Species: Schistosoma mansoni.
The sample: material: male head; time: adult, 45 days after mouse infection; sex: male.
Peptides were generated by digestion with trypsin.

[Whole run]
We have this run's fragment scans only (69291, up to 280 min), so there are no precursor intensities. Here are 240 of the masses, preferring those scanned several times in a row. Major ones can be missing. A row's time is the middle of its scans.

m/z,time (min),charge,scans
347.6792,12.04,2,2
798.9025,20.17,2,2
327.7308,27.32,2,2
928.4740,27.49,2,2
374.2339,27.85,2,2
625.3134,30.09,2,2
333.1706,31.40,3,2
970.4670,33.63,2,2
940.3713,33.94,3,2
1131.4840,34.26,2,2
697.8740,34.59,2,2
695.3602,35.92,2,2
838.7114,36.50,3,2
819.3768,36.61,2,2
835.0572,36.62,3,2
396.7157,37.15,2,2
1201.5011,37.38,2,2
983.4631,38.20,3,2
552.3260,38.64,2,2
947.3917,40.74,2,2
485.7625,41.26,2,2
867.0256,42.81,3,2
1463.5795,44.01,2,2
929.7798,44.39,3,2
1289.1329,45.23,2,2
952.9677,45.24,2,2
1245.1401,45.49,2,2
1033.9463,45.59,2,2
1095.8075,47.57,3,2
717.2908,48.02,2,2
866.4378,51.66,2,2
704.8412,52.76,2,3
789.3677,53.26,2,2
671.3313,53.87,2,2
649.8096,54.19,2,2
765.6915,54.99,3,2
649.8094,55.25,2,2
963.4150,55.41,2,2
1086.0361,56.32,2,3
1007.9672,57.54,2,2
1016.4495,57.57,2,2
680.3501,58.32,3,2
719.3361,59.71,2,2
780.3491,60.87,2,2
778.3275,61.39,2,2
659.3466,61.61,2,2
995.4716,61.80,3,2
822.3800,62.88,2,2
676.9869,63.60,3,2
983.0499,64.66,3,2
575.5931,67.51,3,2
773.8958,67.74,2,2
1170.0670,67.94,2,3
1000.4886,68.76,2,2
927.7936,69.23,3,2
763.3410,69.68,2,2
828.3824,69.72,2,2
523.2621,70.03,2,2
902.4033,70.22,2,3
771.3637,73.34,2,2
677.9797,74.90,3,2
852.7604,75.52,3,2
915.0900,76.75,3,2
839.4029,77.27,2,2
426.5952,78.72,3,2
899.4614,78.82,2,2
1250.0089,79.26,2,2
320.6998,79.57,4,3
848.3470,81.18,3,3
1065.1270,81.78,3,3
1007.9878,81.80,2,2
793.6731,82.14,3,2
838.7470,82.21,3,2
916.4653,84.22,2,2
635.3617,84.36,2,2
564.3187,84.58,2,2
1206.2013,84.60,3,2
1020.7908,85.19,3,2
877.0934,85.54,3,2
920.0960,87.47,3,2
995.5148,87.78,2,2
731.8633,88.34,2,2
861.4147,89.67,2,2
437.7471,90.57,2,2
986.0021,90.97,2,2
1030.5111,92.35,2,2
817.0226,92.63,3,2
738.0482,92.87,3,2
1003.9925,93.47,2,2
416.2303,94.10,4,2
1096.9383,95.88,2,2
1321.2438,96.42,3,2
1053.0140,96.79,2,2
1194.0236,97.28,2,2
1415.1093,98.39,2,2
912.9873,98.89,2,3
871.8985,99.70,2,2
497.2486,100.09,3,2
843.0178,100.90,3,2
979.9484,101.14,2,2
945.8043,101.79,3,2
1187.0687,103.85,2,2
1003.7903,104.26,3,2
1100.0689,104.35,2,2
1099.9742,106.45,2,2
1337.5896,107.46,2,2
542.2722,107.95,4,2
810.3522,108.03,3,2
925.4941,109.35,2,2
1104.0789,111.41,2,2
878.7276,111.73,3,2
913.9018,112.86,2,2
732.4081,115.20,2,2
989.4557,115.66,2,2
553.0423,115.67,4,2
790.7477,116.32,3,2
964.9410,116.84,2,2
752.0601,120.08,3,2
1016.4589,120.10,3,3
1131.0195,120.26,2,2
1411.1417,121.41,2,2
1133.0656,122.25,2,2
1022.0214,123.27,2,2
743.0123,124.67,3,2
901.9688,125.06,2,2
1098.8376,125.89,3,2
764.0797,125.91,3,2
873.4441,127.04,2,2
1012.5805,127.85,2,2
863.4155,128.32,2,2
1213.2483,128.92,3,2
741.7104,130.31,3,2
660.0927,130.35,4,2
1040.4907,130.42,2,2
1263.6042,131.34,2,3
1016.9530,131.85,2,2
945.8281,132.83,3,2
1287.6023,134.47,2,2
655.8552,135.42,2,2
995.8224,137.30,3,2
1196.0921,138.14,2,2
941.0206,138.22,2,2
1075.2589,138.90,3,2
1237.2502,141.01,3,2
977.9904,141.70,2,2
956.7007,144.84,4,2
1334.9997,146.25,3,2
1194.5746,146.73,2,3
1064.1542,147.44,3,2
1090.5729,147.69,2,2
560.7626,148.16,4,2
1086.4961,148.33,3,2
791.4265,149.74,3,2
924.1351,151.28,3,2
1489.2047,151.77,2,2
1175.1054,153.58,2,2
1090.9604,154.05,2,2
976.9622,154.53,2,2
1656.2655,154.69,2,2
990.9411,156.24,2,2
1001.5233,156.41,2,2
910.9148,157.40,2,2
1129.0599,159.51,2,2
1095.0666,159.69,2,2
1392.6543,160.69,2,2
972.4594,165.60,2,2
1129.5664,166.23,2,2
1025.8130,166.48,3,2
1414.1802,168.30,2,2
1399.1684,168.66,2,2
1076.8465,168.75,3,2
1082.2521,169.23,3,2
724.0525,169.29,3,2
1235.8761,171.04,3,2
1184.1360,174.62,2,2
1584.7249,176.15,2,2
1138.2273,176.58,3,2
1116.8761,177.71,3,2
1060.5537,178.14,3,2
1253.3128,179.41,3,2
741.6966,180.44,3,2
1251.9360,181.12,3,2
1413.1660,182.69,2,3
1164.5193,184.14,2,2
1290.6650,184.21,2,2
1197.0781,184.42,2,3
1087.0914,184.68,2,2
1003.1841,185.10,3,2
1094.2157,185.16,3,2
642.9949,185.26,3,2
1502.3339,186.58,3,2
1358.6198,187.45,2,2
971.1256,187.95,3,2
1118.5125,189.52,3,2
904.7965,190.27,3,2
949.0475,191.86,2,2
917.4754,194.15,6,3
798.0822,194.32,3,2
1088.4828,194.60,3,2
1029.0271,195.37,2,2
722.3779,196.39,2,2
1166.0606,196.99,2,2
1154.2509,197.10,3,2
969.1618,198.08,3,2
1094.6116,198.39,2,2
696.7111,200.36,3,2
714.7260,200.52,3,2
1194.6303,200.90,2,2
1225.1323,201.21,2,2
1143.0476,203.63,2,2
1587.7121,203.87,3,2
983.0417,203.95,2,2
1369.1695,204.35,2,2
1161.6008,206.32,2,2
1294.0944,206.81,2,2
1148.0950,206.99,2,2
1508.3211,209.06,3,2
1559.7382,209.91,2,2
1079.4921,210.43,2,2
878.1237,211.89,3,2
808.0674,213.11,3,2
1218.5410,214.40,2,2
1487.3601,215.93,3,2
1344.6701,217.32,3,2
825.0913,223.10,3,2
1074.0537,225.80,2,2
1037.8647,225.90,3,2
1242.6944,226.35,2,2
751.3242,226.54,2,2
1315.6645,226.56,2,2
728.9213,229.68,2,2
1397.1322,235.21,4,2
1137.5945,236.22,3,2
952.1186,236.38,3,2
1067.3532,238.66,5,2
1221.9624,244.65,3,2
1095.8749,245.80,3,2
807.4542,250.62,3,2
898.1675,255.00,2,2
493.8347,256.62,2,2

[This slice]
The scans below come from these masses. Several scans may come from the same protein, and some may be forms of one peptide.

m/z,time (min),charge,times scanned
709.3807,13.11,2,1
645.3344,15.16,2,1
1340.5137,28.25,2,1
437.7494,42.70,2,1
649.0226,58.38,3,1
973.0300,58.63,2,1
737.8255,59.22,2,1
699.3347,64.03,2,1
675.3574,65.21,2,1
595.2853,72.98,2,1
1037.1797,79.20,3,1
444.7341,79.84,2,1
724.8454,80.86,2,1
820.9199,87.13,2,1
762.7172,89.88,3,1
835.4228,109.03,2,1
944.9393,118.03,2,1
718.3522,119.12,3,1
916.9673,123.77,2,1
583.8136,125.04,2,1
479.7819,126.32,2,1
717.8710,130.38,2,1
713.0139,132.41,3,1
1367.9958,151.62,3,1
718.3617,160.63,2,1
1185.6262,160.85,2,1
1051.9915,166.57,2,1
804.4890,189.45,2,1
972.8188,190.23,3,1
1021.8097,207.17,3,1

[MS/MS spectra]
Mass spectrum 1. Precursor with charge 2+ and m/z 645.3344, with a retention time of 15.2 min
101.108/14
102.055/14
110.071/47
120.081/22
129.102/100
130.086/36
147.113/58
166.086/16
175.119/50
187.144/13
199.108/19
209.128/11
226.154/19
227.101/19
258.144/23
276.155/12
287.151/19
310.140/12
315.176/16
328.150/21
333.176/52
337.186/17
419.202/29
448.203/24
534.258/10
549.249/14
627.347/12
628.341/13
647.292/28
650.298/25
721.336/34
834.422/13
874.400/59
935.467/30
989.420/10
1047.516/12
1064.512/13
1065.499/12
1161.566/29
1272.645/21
Suggested sequence: KPETIATTN[Deamidated]GEK
Confidence: 99%
Other contenders: none in contention
Protein: Putative microtubule-associated protein (A0A3Q0KMF7)
Annotated peaks: 147.11 y(1)+ | 276.16 y(2)+ | 333.18 y(3)+ | 448.20 y(4)+ | 549.25 y(5)+ | 650.30 y(6)+ | 721.34 y(7)+ | 834.42 y(8)+ | 935.47 y(9)+ | 1064.51 y(10)+ | 1161.57 y(11)+ | 226.15 b(2)+ | 129.10 y(1)-H2O+ | 130.09 y(1)-NH3+ | 258.14 y(2)-H2O+ | 209.13 b(2)-NH3+ | 337.19 b(3)-H2O+ | 101.11 a(1)+ | 199.11 PE-CO internal | 227.10 PE internal | 310.14 PET-H2O internal | 328.15 PET internal | 102.06 immonium E

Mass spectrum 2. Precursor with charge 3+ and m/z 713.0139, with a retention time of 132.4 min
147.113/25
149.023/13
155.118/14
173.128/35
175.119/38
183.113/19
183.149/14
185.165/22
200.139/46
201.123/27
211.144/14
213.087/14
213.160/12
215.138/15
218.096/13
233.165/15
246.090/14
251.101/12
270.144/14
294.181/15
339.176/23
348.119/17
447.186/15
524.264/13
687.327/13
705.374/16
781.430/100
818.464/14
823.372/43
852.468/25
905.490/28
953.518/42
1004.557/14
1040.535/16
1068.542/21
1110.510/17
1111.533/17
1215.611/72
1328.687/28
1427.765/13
Suggested sequence: NMDYSVVIFDTAPTGHTLR
Confidence: 99%
Other contenders: none in contention
Protein: ATPase ASNA1 homolog (A0A3Q0KVB9)
Annotated peaks: 175.12 y(1)+ | 781.43 y(7)+ | 852.47 y(8)+ | 953.52 y(9)+ | 1068.54 y(10)+ | 1215.61 y(11)+ | 1328.69 y(12)+ | 1427.77 y(13)+ | 246.09 b(2)+ | 705.37 y(13)-H2O++ | 218.10 a(2)+ | 185.17 VI-CO internal | 213.16 VI internal | 215.14 TL internal | 251.10 YS internal | 270.14 TAP internal

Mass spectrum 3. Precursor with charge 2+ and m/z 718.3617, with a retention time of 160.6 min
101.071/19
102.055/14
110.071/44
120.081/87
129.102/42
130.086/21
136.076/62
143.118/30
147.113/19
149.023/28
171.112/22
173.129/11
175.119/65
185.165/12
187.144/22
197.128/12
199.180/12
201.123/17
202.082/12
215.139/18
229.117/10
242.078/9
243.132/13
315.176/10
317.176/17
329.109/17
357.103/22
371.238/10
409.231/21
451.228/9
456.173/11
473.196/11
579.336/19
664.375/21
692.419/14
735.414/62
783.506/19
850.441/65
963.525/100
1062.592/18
Suggested sequence: N[Deamidated]GSNVLDAFTAAVR
Confidence: 75%
Other contenders: none in contention
Protein: Ras-related protein Rab-4A (c6680_g1_i1, A0A146MI69), if the peptide is right
Annotated peaks: 175.12 y(1)+ | 664.38 y(6)+ | 735.41 y(7)+ | 850.44 y(8)+ | 963.53 y(9)+ | 1062.59 y(10)+ | 473.20 b(5)+ | 242.08 b(3)-H2O+ | 357.10 b(4)-NH3+ | 456.17 b(5)-NH3+ | 143.12 AV-CO internal | 171.11 AV internal | 201.12 LD-CO internal | 202.08 SN internal | 229.12 LD internal | 120.08 immonium F

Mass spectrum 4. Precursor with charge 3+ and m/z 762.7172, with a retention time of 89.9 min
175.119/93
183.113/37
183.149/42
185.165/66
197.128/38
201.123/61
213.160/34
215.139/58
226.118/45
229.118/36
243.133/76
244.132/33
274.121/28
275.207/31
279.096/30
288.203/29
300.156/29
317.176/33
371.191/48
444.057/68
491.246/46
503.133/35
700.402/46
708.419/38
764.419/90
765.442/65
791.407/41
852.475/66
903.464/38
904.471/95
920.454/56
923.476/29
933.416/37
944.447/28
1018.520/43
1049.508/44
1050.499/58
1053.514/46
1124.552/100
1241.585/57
Suggested sequence: SLAAGSVYFGSVDRPRNGYGGR
Confidence: 40%
Other contenders: none in contention
Protein: Hexosyltransferase (A0A5K4F646), if the peptide is right
Annotated peaks: 175.12 y(1)+ | 201.12 b(2)+ | 183.11 b(2)-H2O+

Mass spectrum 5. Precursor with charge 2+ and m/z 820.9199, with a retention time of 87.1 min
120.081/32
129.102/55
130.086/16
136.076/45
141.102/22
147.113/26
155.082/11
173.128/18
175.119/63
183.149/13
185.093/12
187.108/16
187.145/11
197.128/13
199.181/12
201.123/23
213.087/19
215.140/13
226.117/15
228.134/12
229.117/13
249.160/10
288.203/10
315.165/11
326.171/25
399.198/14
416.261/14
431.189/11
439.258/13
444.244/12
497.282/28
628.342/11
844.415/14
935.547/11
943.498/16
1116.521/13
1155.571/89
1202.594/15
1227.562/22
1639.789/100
Suggested sequence: DPILLSGTHVMEGSGK
Confidence: 90%
Other contenders: none in contention
Protein: Calcium-transporting ATPase (A0A5K4F7M1)
Annotated peaks: 147.11 y(1)+ | 1202.59 y(12)+ | 213.09 b(2)+ | 326.17 b(3)+ | 439.26 b(4)+ | 129.10 y(1)-H2O+ | 130.09 y(1)-NH3+ | 187.11 y(2)-NH3+ | 185.09 a(2)+

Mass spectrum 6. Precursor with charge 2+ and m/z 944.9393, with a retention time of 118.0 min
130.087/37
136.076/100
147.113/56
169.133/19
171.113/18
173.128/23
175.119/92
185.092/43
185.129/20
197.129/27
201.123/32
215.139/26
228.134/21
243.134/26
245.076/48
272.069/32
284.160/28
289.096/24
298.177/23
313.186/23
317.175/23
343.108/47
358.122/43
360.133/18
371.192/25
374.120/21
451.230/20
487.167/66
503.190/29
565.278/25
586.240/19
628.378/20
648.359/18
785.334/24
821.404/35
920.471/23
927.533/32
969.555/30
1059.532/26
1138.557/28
Suggested sequence: QC[Carbamidomethyl]AIDNGAYTFLETSAK
Confidence: 90%
Other contenders: none in contention
Protein: Ras-related protein Rab-4A (c6680_g1_i1, A0A146MI69)
Annotated peaks: 147.11 y(1)+ | 648.36 y(6)+ | 1059.53 y(9)+ | 289.10 b(2)+ | 360.13 b(3)+ | 130.09 y(1)-NH3+ | 201.12 y(2)-NH3+ | 272.07 b(2)-NH3+ | 343.11 b(3)-NH3+ | 136.08 immonium Y

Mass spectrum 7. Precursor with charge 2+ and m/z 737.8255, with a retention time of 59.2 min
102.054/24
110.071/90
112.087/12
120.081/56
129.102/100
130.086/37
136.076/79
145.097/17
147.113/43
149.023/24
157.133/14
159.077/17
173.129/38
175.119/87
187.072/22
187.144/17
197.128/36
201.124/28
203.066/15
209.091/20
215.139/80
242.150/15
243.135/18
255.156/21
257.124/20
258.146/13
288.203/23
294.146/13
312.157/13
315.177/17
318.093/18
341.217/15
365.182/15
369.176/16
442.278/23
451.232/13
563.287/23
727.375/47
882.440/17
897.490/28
Suggested sequence: SDDFQSNGSVSGFK
Confidence: 90%
Other contenders: none in contention
Protein: U4/U6 small nuclear ribonucleoprotein Prp31 (G4LW82)
Annotated peaks: 147.11 y(1)+ | 882.44 y(9)+ | 203.07 b(2)+ | 318.09 b(3)+ | 129.10 y(1)-H2O+ | 130.09 y(1)-NH3+ | 120.08 immonium F

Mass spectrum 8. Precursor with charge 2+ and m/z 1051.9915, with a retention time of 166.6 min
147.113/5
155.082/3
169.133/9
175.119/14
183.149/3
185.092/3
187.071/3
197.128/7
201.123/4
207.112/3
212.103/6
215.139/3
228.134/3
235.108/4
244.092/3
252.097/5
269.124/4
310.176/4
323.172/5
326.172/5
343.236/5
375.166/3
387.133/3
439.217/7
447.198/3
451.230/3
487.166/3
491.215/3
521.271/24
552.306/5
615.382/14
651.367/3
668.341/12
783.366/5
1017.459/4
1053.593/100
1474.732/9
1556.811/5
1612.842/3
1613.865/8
Suggested sequence: NGPVEVDFEVYADFPNYK
Confidence: 90%
Other contenders: none in contention
Protein: Cathepsin B-like cysteine proteinase (cb2, Q95PM1)
Annotated peaks: 147.11 y(1)+ | 310.18 y(2)+ | 521.27 y(4)+ | 668.34 y(5)+ | 783.37 y(6)+ | 1017.46 y(8)+ | 269.12 b(3)+ | 252.10 b(3)-NH3+ | 326.17 PVE internal | 375.17 PNY internal | 491.22 EVDF internal

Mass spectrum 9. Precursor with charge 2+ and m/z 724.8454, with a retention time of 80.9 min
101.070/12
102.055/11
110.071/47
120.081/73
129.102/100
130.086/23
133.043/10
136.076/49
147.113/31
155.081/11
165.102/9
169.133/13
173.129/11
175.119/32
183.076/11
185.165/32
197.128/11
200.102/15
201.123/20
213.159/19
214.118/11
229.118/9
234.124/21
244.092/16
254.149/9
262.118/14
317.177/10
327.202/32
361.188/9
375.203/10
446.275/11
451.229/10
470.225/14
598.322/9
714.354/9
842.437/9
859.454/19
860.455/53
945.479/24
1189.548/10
Suggested sequence: MKLEVC[Carbamidomethyl]SYSGFK
Confidence: 60%
Other contenders: none in contention
Protein: Large ribosomal subunit protein eL24 (G4VLF7), if the peptide is right
Annotated peaks: 147.11 y(1)+ | 1189.55 y(10)+ | 129.10 y(1)-H2O+ | 130.09 y(1)-NH3+ | 102.06 immonium E | 120.08 immonium F | 133.04 immonium C(cam) | 136.08 immonium Y

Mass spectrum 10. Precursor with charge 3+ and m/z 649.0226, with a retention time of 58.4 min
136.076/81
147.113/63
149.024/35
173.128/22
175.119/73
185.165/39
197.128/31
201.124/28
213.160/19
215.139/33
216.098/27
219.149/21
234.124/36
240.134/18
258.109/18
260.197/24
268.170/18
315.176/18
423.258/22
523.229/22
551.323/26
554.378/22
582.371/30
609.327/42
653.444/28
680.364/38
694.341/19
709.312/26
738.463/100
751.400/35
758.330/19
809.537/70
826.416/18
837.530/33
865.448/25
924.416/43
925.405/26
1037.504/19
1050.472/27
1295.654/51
Suggested sequence: KRPTVVGVNENAAGEYIK
Confidence: 99%
Other contenders: none in contention
Protein: Calcium-transporting ATPase (A0A5K4F7M1)
Annotated peaks: 147.11 y(1)+ | 260.20 y(2)+ | 423.26 y(3)+ | 609.33 y(5)+ | 680.36 y(6)+ | 751.40 y(7)+ | 865.45 y(8)+ | 582.37 b(5)+ | 738.46 b(7)+ | 837.53 b(8)+ | 554.38 a(5)+ | 809.54 a(8)+ | 258.11 AGE internal | 136.08 immonium Y

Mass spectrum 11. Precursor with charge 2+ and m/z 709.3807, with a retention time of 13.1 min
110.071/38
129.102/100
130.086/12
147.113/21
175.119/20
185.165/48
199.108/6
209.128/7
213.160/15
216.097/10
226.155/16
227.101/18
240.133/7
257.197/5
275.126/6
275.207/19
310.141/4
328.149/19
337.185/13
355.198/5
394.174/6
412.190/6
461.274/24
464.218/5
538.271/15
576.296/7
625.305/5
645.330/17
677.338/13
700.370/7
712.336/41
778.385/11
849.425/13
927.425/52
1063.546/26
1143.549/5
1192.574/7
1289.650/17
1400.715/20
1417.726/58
Relative to scan 1, the neutral mass is about 128.09 Da heavier. Recurring here: scan 1's b(2)+ and y(1)+. Moved by the same mass: that scan's y(3)+ to 461.27 (y(4)+ here), y(4)+ to 576.30 (y(5)+ here), y(5)+ to 677.34 (y(6)+ here), y(6)+ to 778.39 (y(7)+ here), y(7)+ to 849.43 (y(8)+ here).
Suggested sequence: KPETIATTN[Deamidated]GEKK
Confidence: 98%
Other contenders: none in contention
Protein: Putative microtubule-associated protein (A0A3Q0KMF7)
Annotated peaks: 147.11 y(1)+ | 275.21 y(2)+ | 461.27 y(4)+ | 576.30 y(5)+ | 677.34 y(6)+ | 778.39 y(7)+ | 849.43 y(8)+ | 1063.55 y(10)+ | 1289.65 y(12)+ | 645.33 y(12)++ | 226.16 b(2)+ | 355.20 b(3)+ | 1143.55 b(11)+ | 129.10 y(1)-H2O+ | 130.09 y(1)-NH3+ | 257.20 y(2)-H2O+ | 209.13 b(2)-NH3+ | 337.19 b(3)-H2O+ | 700.37 prec-H2O++ | 310.14 PET-H2O internal | 328.15 PET internal

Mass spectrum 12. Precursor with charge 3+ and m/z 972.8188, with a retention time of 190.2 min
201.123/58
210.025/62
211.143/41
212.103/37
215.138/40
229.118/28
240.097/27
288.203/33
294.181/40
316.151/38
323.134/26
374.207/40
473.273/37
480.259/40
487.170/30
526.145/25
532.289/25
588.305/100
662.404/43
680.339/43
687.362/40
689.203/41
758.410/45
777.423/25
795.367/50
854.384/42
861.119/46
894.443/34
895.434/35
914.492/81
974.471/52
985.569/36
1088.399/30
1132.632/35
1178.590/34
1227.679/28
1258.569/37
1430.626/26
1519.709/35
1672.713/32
Suggested sequence: VKPIYVDVAFLPGSGN[Deamidated]SNYVDAEWFK
Confidence: 85%
Other contenders: none in contention
Protein: Putative microtubule-associated protein (A0A3Q0KMF7)
Annotated peaks: 294.18 y(2)+ | 480.26 y(3)+ | 680.34 y(5)+ | 795.37 y(6)+ | 894.44 y(7)+ | 1258.57 y(10)+ | 1430.63 y(12)+ | 985.57 b(9)+ | 1132.63 b(10)+ | 211.14 b(2)-NH3+ | 374.21 PIY internal | 473.27 PIYV internal | 588.31 PIYVD internal

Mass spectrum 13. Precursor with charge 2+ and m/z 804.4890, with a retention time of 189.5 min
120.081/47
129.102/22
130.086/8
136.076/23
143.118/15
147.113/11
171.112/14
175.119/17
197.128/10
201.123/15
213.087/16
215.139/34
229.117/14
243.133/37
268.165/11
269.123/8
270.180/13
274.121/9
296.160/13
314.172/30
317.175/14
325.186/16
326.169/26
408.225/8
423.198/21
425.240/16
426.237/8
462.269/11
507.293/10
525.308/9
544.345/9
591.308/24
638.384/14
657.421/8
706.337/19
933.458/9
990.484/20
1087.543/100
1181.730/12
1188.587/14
Suggested sequence: ELALPNLTVILIGNK
Confidence: 90%
Other contenders: none in contention
Protein: Ras-related protein Rab-4A (c6680_g1_i1, A0A146MI69)
Annotated peaks: 147.11 y(1)+ | 544.35 y(5)+ | 657.42 y(6)+ | 1181.73 y(11)+ | 243.13 b(2)+ | 314.17 b(3)+ | 129.10 y(1)-H2O+ | 130.09 y(1)-NH3+ | 296.16 b(3)-H2O+ | 215.14 a(2)+ | 325.19 LPN internal | 426.24 PNLT internal | 638.38 PNLTVI internal

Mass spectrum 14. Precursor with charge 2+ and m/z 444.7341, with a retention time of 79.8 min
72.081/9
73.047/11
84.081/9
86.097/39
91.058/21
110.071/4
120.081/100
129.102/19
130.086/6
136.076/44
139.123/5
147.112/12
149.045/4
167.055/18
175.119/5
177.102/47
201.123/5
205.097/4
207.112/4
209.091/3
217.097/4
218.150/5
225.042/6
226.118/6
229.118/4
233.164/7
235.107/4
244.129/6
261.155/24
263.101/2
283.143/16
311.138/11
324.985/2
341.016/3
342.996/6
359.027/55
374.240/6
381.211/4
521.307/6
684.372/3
Suggested sequence: GFYFINK
Confidence: 99%
Other contenders: none in contention
Protein: Large ribosomal subunit protein eL24 (G4VLF7)
Annotated peaks: 147.11 y(1)+ | 261.16 y(2)+ | 374.24 y(3)+ | 521.31 y(4)+ | 684.37 y(5)+ | 205.10 b(2)+ | 129.10 y(1)-H2O+ | 130.09 y(1)-NH3+ | 244.13 y(2)-NH3+ | 177.10 a(2)+ | 283.14 FY-CO internal | 311.14 FY internal | 84.08 immonium K-NH3 | 86.10 immonium L/I | 120.08 immonium F | 136.08 immonium Y

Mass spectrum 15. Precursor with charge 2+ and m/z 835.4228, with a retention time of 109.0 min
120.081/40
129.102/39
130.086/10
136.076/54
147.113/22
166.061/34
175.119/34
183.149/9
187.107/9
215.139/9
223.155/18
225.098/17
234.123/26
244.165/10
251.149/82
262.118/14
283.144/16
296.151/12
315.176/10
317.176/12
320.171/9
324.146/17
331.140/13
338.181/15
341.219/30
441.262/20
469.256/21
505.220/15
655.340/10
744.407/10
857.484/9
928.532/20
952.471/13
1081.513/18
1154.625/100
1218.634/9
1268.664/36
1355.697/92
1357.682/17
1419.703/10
Suggested sequence: IHSNPEAIM[Oxidation]LELMR
Confidence: 60%
Other contenders: IHSNPEAIMLELM[Oxidation]R 25%
Protein: Cathepsin B-like cysteine proteinase (cb2, Q95PM1)
Annotated peaks, assuming the first: 175.12 y(1)+ | 1218.63 y(10)+ | 1419.70 y(12)+ | 251.15 b(2)+ | 338.18 b(3)+ | 744.41 y(6)-CH4SO+ | 928.53 y(8)-CH4SO+ | 1154.63 y(10)-CH4SO+ | 1268.66 y(11)-CH4SO+ | 1355.70 y(12)-CH4SO+ | 320.17 b(3)-H2O+ | 223.16 a(2)+

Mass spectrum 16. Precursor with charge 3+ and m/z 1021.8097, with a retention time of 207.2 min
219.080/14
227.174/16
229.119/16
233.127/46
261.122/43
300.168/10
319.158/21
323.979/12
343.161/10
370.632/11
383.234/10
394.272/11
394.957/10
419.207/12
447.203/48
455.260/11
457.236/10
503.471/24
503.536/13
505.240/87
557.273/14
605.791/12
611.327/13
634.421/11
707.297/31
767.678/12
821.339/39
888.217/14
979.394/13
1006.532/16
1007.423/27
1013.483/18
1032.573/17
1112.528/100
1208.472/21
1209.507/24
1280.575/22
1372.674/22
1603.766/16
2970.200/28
Suggested sequence: LLGWGEENNVPYWLIANSWNSDWGDK
Confidence: 90%
Other contenders: none in contention
Protein: Cathepsin B-like cysteine proteinase (cb2, Q95PM1)
Annotated peaks: 319.16 y(3)+ | 505.24 y(4)+ | 707.30 y(6)+ | 821.34 y(7)+ | 1007.42 y(8)+ | 227.17 b(2)+ | 1013.48 b(9)+ | 1112.53 b(10)+ | 1372.67 b(12)+ | 447.20 PYW internal

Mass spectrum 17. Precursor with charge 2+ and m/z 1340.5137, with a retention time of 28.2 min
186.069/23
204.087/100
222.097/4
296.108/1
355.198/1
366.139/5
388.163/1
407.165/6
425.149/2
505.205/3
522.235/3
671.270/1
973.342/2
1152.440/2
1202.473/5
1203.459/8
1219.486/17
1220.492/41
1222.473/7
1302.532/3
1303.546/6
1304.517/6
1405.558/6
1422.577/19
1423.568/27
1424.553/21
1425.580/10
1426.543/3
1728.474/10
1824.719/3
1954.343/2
Suggested sequence: no confident match

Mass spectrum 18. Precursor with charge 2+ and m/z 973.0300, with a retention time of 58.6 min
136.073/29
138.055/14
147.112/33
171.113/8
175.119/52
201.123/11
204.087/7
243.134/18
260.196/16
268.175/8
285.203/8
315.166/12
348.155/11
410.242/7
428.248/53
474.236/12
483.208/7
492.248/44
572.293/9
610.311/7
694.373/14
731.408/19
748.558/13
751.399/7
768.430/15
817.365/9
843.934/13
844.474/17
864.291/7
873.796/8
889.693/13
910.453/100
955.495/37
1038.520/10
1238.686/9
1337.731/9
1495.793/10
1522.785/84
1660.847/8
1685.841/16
Same neutral mass as scan 10, in a different charge state and at about the same time. The peaks in common include that scan's y(1)+, y(2)+ and y(7)+.
Suggested sequence: KRPTVVGVNENAAGEYIK
Confidence: 90%
Other contenders: none in contention
Protein: Calcium-transporting ATPase (A0A5K4F7M1)
Annotated peaks: 147.11 y(1)+ | 260.20 y(2)+ | 751.40 y(7)+ | 1660.85 y(16)+ | 285.20 b(2)+ | 1522.79 b(15)+ | 1685.84 b(16)+ | 268.18 b(2)-NH3+ | 136.07 immonium Y

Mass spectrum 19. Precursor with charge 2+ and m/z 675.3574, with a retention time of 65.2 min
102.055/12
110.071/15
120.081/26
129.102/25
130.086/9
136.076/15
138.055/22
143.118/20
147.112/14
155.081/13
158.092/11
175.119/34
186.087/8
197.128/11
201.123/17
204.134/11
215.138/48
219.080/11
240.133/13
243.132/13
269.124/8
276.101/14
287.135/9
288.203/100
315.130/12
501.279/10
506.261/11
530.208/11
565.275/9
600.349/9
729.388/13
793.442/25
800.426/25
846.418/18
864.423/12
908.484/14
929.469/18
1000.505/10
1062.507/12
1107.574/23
Suggested sequence: MKERLGMSELR
Confidence: 90%
Other contenders: none in contention
Protein: U4/U6 small nuclear ribonucleoprotein Prp31 (G4LW82)
Annotated peaks: 175.12 y(1)+ | 288.20 y(2)+ | 846.42 b(7)+ | 1062.51 b(9)+ | 158.09 y(1)-NH3+ | 276.10 GMS internal | 102.06 immonium E

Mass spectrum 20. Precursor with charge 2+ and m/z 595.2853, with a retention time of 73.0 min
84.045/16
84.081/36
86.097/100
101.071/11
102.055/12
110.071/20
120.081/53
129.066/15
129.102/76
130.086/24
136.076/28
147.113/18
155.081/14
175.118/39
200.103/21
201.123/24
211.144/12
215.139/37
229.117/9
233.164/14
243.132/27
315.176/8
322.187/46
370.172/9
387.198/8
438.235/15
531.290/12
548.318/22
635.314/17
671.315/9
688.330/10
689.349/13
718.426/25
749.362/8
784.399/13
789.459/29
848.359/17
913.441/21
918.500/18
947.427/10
Suggested sequence: LEVC[Carbamidomethyl]SYSGFK
Confidence: 90%
Other contenders: none in contention
Protein: Large ribosomal subunit protein eL24 (G4VLF7)
Annotated peaks: 147.11 y(1)+ | 438.24 y(4)+ | 688.33 y(6)+ | 848.36 y(7)+ | 947.43 y(8)+ | 243.13 b(2)+ | 129.10 y(1)-H2O+ | 130.09 y(1)-NH3+ | 215.14 a(2)+ | 84.05 immonium E-H2O | 84.08 immonium K-NH3 | 86.10 immonium L/I | 102.06 immonium E | 120.08 immonium F | 136.08 immonium Y
Likely co-fragmented peptide: AGAAEAGLPLYR [z=2] - 129.07 b(2)+ | 175.12 y(1)+ | 200.10 b(3)+ | 548.32 y(4)+ | 718.43 y(6)+ | 789.46 y(7)+ | 918.50 y(8)+

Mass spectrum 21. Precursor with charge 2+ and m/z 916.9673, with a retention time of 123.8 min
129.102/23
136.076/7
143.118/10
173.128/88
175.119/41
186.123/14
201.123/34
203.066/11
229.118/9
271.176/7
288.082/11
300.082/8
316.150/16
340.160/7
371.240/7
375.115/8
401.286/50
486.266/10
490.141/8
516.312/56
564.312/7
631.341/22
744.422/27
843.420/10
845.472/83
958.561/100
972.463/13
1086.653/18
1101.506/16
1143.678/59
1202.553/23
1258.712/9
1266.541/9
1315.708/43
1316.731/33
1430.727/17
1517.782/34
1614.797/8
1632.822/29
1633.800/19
Suggested sequence: SIDSDGDGKLTLDDLIR
Confidence: 99%
Other contenders: none in contention
Protein: Putative calmodulin-3 (CaM-3) (G4VR86)
Annotated peaks: 175.12 y(1)+ | 401.29 y(3)+ | 516.31 y(4)+ | 631.34 y(5)+ | 744.42 y(6)+ | 845.47 y(7)+ | 958.56 y(8)+ | 1086.65 y(9)+ | 1143.68 y(10)+ | 1258.71 y(11)+ | 1315.71 y(12)+ | 1517.78 y(14)+ | 1632.82 y(15)+ | 201.12 b(2)+ | 316.15 b(3)+ | 271.18 y(2)-NH3+ | 1614.80 y(15)-H2O+ | 173.13 a(2)+ | 186.12 GK internal | 203.07 DS internal | 229.12 ID internal | 288.08 DGD internal | 375.12 DSDG internal

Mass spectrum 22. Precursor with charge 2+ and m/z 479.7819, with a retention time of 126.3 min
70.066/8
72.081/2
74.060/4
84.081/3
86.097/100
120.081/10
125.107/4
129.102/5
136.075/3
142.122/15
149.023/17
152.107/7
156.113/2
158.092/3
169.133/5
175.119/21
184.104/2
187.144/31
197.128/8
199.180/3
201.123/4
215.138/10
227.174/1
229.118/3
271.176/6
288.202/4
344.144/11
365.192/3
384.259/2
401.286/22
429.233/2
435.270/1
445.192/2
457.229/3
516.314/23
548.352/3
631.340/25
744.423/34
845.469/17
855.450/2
Relative to scan 21, this peptide measures about 874.37 Da lighter. The peaks in common include scan 21's y(1)+, y(3)+, y(4)+, y(5)+, y(6)+ and y(7)+.
Suggested sequence: LTLDDLIR
Confidence: 99%
Other contenders: none in contention
Protein: Putative calmodulin-3 (CaM-3) (G4VR86)
Annotated peaks: 175.12 y(1)+ | 288.20 y(2)+ | 401.29 y(3)+ | 516.31 y(4)+ | 631.34 y(5)+ | 744.42 y(6)+ | 845.47 y(7)+ | 215.14 b(2)+ | 158.09 y(1)-NH3+ | 271.18 y(2)-NH3+ | 384.26 y(3)-NH3+ | 197.13 b(2)-H2O+ | 187.14 a(2)+ | 199.18 LI-CO internal | 201.12 LD-CO internal | 227.17 LI internal | 229.12 LD internal | 344.14 LDD internal | 445.19 TLDD internal | 457.23 LDDL internal | 74.06 immonium T | 86.10 immonium L/I

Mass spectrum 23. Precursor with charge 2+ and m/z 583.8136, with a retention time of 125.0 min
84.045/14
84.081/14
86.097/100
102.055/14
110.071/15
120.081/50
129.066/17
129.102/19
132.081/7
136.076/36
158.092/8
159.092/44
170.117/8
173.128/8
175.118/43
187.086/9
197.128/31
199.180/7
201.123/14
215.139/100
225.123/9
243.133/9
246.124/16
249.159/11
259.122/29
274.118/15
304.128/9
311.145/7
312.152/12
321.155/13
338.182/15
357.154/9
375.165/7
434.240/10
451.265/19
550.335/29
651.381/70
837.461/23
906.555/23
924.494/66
Suggested sequence: EISWTVLYR
Confidence: 99%
Other contenders: none in contention
Protein: Large ribosomal subunit protein eL24 (G4VLF7)
Annotated peaks: 175.12 y(1)+ | 338.18 y(2)+ | 451.27 y(3)+ | 550.34 y(4)+ | 651.38 y(5)+ | 837.46 y(6)+ | 924.49 y(7)+ | 243.13 b(2)+ | 158.09 y(1)-NH3+ | 321.16 y(2)-NH3+ | 434.24 y(3)-NH3+ | 225.12 b(2)-H2O+ | 312.15 b(3)-H2O+ | 102.06 a(1)+ | 215.14 a(2)+ | 173.13 IS-CO internal | 201.12 IS internal | 246.12 SW-CO internal | 274.12 SW internal | 357.15 SWT-H2O internal | 375.17 SWT internal | 84.05 immonium E-H2O | 86.10 immonium L/I | 136.08 immonium Y | 159.09 immonium W

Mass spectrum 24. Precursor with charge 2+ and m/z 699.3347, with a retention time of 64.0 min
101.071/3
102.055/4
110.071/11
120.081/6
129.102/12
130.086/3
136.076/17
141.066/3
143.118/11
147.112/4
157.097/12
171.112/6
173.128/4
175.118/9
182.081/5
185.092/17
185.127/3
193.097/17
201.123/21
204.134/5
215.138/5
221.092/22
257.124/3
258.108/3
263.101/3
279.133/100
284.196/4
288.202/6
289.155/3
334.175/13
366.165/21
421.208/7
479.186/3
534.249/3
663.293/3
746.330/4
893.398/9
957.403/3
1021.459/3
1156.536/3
Suggested sequence: NYVKSIDSDGDGK
Confidence: 45%
Other contenders: none in contention
Protein: Putative calmodulin-3 (CaM-3) (G4VR86), if the peptide is right
Annotated peaks: 147.11 y(1)+ | 204.13 y(2)+ | 893.40 y(9)+ | 1021.46 y(10)+ | 129.10 y(1)-H2O+ | 130.09 y(1)-NH3+ | 136.08 immonium Y

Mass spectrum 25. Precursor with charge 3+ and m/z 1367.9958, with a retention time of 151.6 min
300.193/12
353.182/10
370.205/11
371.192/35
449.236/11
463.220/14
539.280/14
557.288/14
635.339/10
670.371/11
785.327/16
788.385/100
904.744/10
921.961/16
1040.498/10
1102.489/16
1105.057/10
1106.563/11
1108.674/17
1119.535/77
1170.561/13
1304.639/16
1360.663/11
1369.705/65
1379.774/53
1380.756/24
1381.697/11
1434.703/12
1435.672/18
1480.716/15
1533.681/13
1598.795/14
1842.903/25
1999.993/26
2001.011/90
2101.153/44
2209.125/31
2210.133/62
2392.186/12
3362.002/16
Suggested sequence: SVLEQIQNGSNPTQM[Oxidation]SYPVGIGPAHLTFPGSNESVNSTK
Confidence: 90%
Other contenders: none in contention
Protein: Ras-related protein Rab-4A (c6680_g1_i1, A0A146MI69)
Annotated peaks: 449.24 y(4)+ | 635.34 y(6)+ | 1119.54 y(11)+ | 1480.72 y(14)+ | 1842.90 y(18)+ | 921.96 y(18)++ | 2209.13 y(22)+ | 1105.06 y(22)++ | 300.19 b(3)+ | 557.29 b(5)+ | 670.37 b(6)+ | 1170.56 b(11)+ | 1102.49 y(11)-NH3+ | 539.28 b(5)-H2O+ | 353.18 LEQ-H2O internal | 371.19 LEQ internal | 2210.13 y(22)+ M+1

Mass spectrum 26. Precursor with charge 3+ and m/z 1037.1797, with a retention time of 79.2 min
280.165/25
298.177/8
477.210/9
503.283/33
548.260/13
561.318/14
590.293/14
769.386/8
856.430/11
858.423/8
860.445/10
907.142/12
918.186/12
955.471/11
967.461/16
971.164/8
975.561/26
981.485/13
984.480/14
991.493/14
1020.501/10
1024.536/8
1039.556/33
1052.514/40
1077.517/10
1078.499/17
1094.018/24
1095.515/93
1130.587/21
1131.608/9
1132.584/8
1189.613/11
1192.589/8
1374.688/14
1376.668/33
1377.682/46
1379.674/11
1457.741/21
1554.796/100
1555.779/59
Suggested sequence: VGGIHSNTSNQPVTYPPGYTIASGHAPGTTK
Confidence: 60%
Other contenders: none in contention
Protein: Putative microtubule-associated protein (A0A3Q0KMF7), if the peptide is right
Annotated peaks: 503.28 y(5)+ | 1039.56 y(11)+ | 1457.74 y(15)+ | 1554.80 y(16)+ | 967.46 b(10)+ | 1095.52 b(11)+ | 548.26 b(11)++ | 1077.52 b(11)-H2O+ | 1078.50 b(11)-NH3+ | 1374.69 b(14)-H2O+ | 280.17 PVT-H2O internal | 298.18 PVT internal

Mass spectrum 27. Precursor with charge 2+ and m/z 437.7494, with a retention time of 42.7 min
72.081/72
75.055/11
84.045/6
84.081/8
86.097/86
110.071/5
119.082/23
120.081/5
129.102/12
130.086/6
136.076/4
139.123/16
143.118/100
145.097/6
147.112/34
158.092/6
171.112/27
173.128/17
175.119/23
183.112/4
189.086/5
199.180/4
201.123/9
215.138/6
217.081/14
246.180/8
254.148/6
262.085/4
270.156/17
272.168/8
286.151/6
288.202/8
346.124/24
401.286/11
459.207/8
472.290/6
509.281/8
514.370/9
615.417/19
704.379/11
Suggested sequence: GISEELVK
Confidence: 90%
Other contenders: none in contention
Protein: Large ribosomal subunit protein eL24 (G4VLF7)
Annotated peaks: 147.11 y(1)+ | 246.18 y(2)+ | 704.38 y(6)+ | 171.11 b(2)+ | 129.10 y(1)-H2O+ | 130.09 y(1)-NH3+ | 143.12 a(2)+ | 173.13 IS-CO internal | 183.11 IS-H2O internal | 189.09 SE-CO internal | 201.12 IS internal | 217.08 SE internal | 346.12 SEE internal | 459.21 ISEE internal | 72.08 immonium V | 84.05 immonium E-H2O | 84.08 immonium K-NH3 | 86.10 immonium L/I

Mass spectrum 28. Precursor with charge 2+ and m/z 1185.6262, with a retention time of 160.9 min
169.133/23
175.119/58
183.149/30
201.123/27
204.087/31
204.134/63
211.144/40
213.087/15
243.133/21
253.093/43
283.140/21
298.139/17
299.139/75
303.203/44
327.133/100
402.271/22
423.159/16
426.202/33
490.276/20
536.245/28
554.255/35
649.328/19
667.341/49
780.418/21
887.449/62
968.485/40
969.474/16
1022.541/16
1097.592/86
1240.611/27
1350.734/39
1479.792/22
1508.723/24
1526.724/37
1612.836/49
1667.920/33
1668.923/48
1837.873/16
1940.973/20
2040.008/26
Suggested sequence: YYVATDVRPTC[Carbamidomethyl]SLLESLVVGK
Confidence: 90%
Other contenders: none in contention
Protein: Putative microtubule-associated protein (A0A3Q0KMF7)
Annotated peaks: 204.13 y(2)+ | 303.20 y(3)+ | 402.27 y(4)+ | 1022.54 y(19)++ | 327.13 b(2)+ | 426.20 b(3)+ | 968.49 b(8)+ | 1526.72 b(13)+ | 1508.72 b(13)-H2O+ | 1837.87 b(16)-H2O+ | 299.14 a(2)+

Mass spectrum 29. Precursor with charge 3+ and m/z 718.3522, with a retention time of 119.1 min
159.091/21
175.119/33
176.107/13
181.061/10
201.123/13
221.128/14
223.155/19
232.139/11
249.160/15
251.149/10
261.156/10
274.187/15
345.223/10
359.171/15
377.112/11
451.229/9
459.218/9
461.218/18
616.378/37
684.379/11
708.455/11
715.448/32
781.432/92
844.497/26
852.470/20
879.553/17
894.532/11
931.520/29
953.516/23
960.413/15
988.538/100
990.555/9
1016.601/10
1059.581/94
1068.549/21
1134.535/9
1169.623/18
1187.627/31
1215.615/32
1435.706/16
Against scan 2, the neutral mass is about 16.01 Da heavier. Recurring here: scan 2's y(1)+, y(7)+, y(8)+, y(9)+, y(10)+ and y(11)+.
Suggested sequence: NM[Oxidation]DYSVVIFDTAPTGHTLR
Confidence: 90%
Other contenders: none in contention
Protein: ATPase ASNA1 homolog (A0A3Q0KVB9)
Annotated peaks: 175.12 y(1)+ | 684.38 y(6)+ | 781.43 y(7)+ | 852.47 y(8)+ | 953.52 y(9)+ | 1068.55 y(10)+ | 1215.62 y(11)+ | 377.11 b(3)+

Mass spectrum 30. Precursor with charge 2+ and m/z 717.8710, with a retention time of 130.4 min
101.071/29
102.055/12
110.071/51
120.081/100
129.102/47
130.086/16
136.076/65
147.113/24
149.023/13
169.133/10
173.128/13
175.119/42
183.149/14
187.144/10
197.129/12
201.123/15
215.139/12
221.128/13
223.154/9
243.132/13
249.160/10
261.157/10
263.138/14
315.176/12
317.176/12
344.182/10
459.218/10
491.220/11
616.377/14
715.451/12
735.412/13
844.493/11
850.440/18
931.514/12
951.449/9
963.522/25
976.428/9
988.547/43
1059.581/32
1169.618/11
Suggested sequence: NGSNVLDAFTAAVR
Confidence: 90%
Other contenders: none in contention
Protein: Ras-related protein Rab-4A (c6680_g1_i1, A0A146MI69)
Annotated peaks: 175.12 y(1)+ | 735.41 y(7)+ | 850.44 y(8)+ | 963.52 y(9)+ | 120.08 immonium F

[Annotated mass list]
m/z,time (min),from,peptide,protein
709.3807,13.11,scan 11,KPETIATTN[Deamidated]GEKK,Putative microtubule-associated protein (A0A3Q0KMF7)
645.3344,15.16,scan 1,KPETIATTN[Deamidated]GEK,Putative microtubule-associated protein (A0A3Q0KMF7)
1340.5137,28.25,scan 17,unknown,-
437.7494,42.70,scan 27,GISEELVK,Large ribosomal subunit protein eL24 (G4VLF7)
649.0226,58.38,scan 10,KRPTVVGVNENAAGEYIK,Calcium-transporting ATPase (A0A5K4F7M1)
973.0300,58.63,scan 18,KRPTVVGVNENAAGEYIK,Calcium-transporting ATPase (A0A5K4F7M1)
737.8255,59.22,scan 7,SDDFQSNGSVSGFK,U4/U6 small nuclear ribonucleoprotein Prp31 (G4LW82)
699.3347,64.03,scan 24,NYVKSIDSDGDGK (only a guess),"Putative calmodulin-3 (CaM-3) (G4VR86), if the peptide is right"
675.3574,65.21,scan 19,MKERLGMSELR,U4/U6 small nuclear ribonucleoprotein Prp31 (G4LW82)
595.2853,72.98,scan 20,LEVC[Carbamidomethyl]SYSGFK,Large ribosomal subunit protein eL24 (G4VLF7)
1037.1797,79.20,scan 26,VGGIHSNTSNQPVTYPPGYTIASGHAPGTTK (uncertain),"Putative microtubule-associated protein (A0A3Q0KMF7), if the peptide is right"
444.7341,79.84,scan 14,GFYFINK,Large ribosomal subunit protein eL24 (G4VLF7)
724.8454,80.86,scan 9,MKLEVC[Carbamidomethyl]SYSGFK (uncertain),"Large ribosomal subunit protein eL24 (G4VLF7), if the peptide is right"
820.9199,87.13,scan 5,DPILLSGTHVMEGSGK,Calcium-transporting ATPase (A0A5K4F7M1)
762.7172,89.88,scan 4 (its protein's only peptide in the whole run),SLAAGSVYFGSVDRPRNGYGGR (only a guess),"Hexosyltransferase (A0A5K4F646), if the peptide is right (rests on one peptide)"
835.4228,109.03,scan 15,IHSNPEAIM[Oxidation]LELMR (site uncertain),cb2
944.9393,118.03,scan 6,QC[Carbamidomethyl]AIDNGAYTFLETSAK,Ras-related protein Rab-4A (A0A146MI69)
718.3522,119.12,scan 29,NM[Oxidation]DYSVVIFDTAPTGHTLR,ATPase ASNA1 homolog (A0A3Q0KVB9)
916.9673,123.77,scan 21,SIDSDGDGKLTLDDLIR,Putative calmodulin-3 (CaM-3) (G4VR86)
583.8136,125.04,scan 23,EISWTVLYR,Large ribosomal subunit protein eL24 (G4VLF7)
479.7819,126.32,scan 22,LTLDDLIR,Putative calmodulin-3 (CaM-3) (G4VR86)
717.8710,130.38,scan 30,NGSNVLDAFTAAVR,Ras-related protein Rab-4A (A0A146MI69)
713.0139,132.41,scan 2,NMDYSVVIFDTAPTGHTLR,ATPase ASNA1 homolog (A0A3Q0KVB9)
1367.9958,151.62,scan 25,SVLEQIQNGSNPTQM[Oxidation]SYPVGIGPAHLTFPGSNESVNSTK,Ras-related protein Rab-4A (A0A146MI69)
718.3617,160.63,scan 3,N[Deamidated]GSNVLDAFTAAVR (uncertain),"Ras-related protein Rab-4A (A0A146MI69), if the peptide is right"
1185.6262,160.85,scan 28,YYVATDVRPTC[Carbamidomethyl]SLLESLVVGK,Putative microtubule-associated protein (A0A3Q0KMF7)
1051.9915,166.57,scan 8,NGPVEVDFEVYADFPNYK,cb2
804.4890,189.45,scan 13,ELALPNLTVILIGNK,Ras-related protein Rab-4A (A0A146MI69)
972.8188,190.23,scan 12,VKPIYVDVAFLPGSGN[Deamidated]SNYVDAEWFK,Putative microtubule-associated protein (A0A3Q0KMF7)
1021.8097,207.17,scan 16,LLGWGEENNVPYWLIANSWNSDWGDK,cb2

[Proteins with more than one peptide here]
- Scans 1, 11, 12 and 28: 4 peptides of Putative microtubule-associated protein (A0A3Q0KMF7). These scans cover residues 765-777, 849-874 and 880-900 of its 975 residues. Scan 26 may belong here too.
- Scans 5, 10 and 18: 2 peptides of Calcium-transporting ATPase (A0A5K4F7M1). These scans cover residues 242-257 and 1075-1092 of its 1146 residues.
- Scans 6, 13, 25 and 30: 4 peptides of Ras-related protein Rab-4A (c6680_g1_i1, A0A146MI69). These scans cover residues 107-121 and 138-207 of its 215 residues. Scan 3 may belong here too.
- Scans 7 and 19: 2 peptides of U4/U6 small nuclear ribonucleoprotein Prp31 (G4LW82). These scans cover residues 40-53 and 381-391 of its 528 residues.
- Scans 8, 15 and 16: 3 peptides of Cathepsin B-like cysteine proteinase (cb2, Q95PM1). These scans cover residues 245-276 and 295-320 of its 347 residues.
- Scans 14, 20, 23 and 27: 4 peptides of Large ribosomal subunit protein eL24 (G4VLF7). These scans cover residues 3-12, 28-34, 48-56 and 62-69 of its 110 residues. Scan 9 may belong here too.
- Scans 21 and 22: 2 peptides of Putative calmodulin-3 (CaM-3) (G4VR86). These scans cover residues 48-64 of its 73 residues. Scan 24 may belong here too.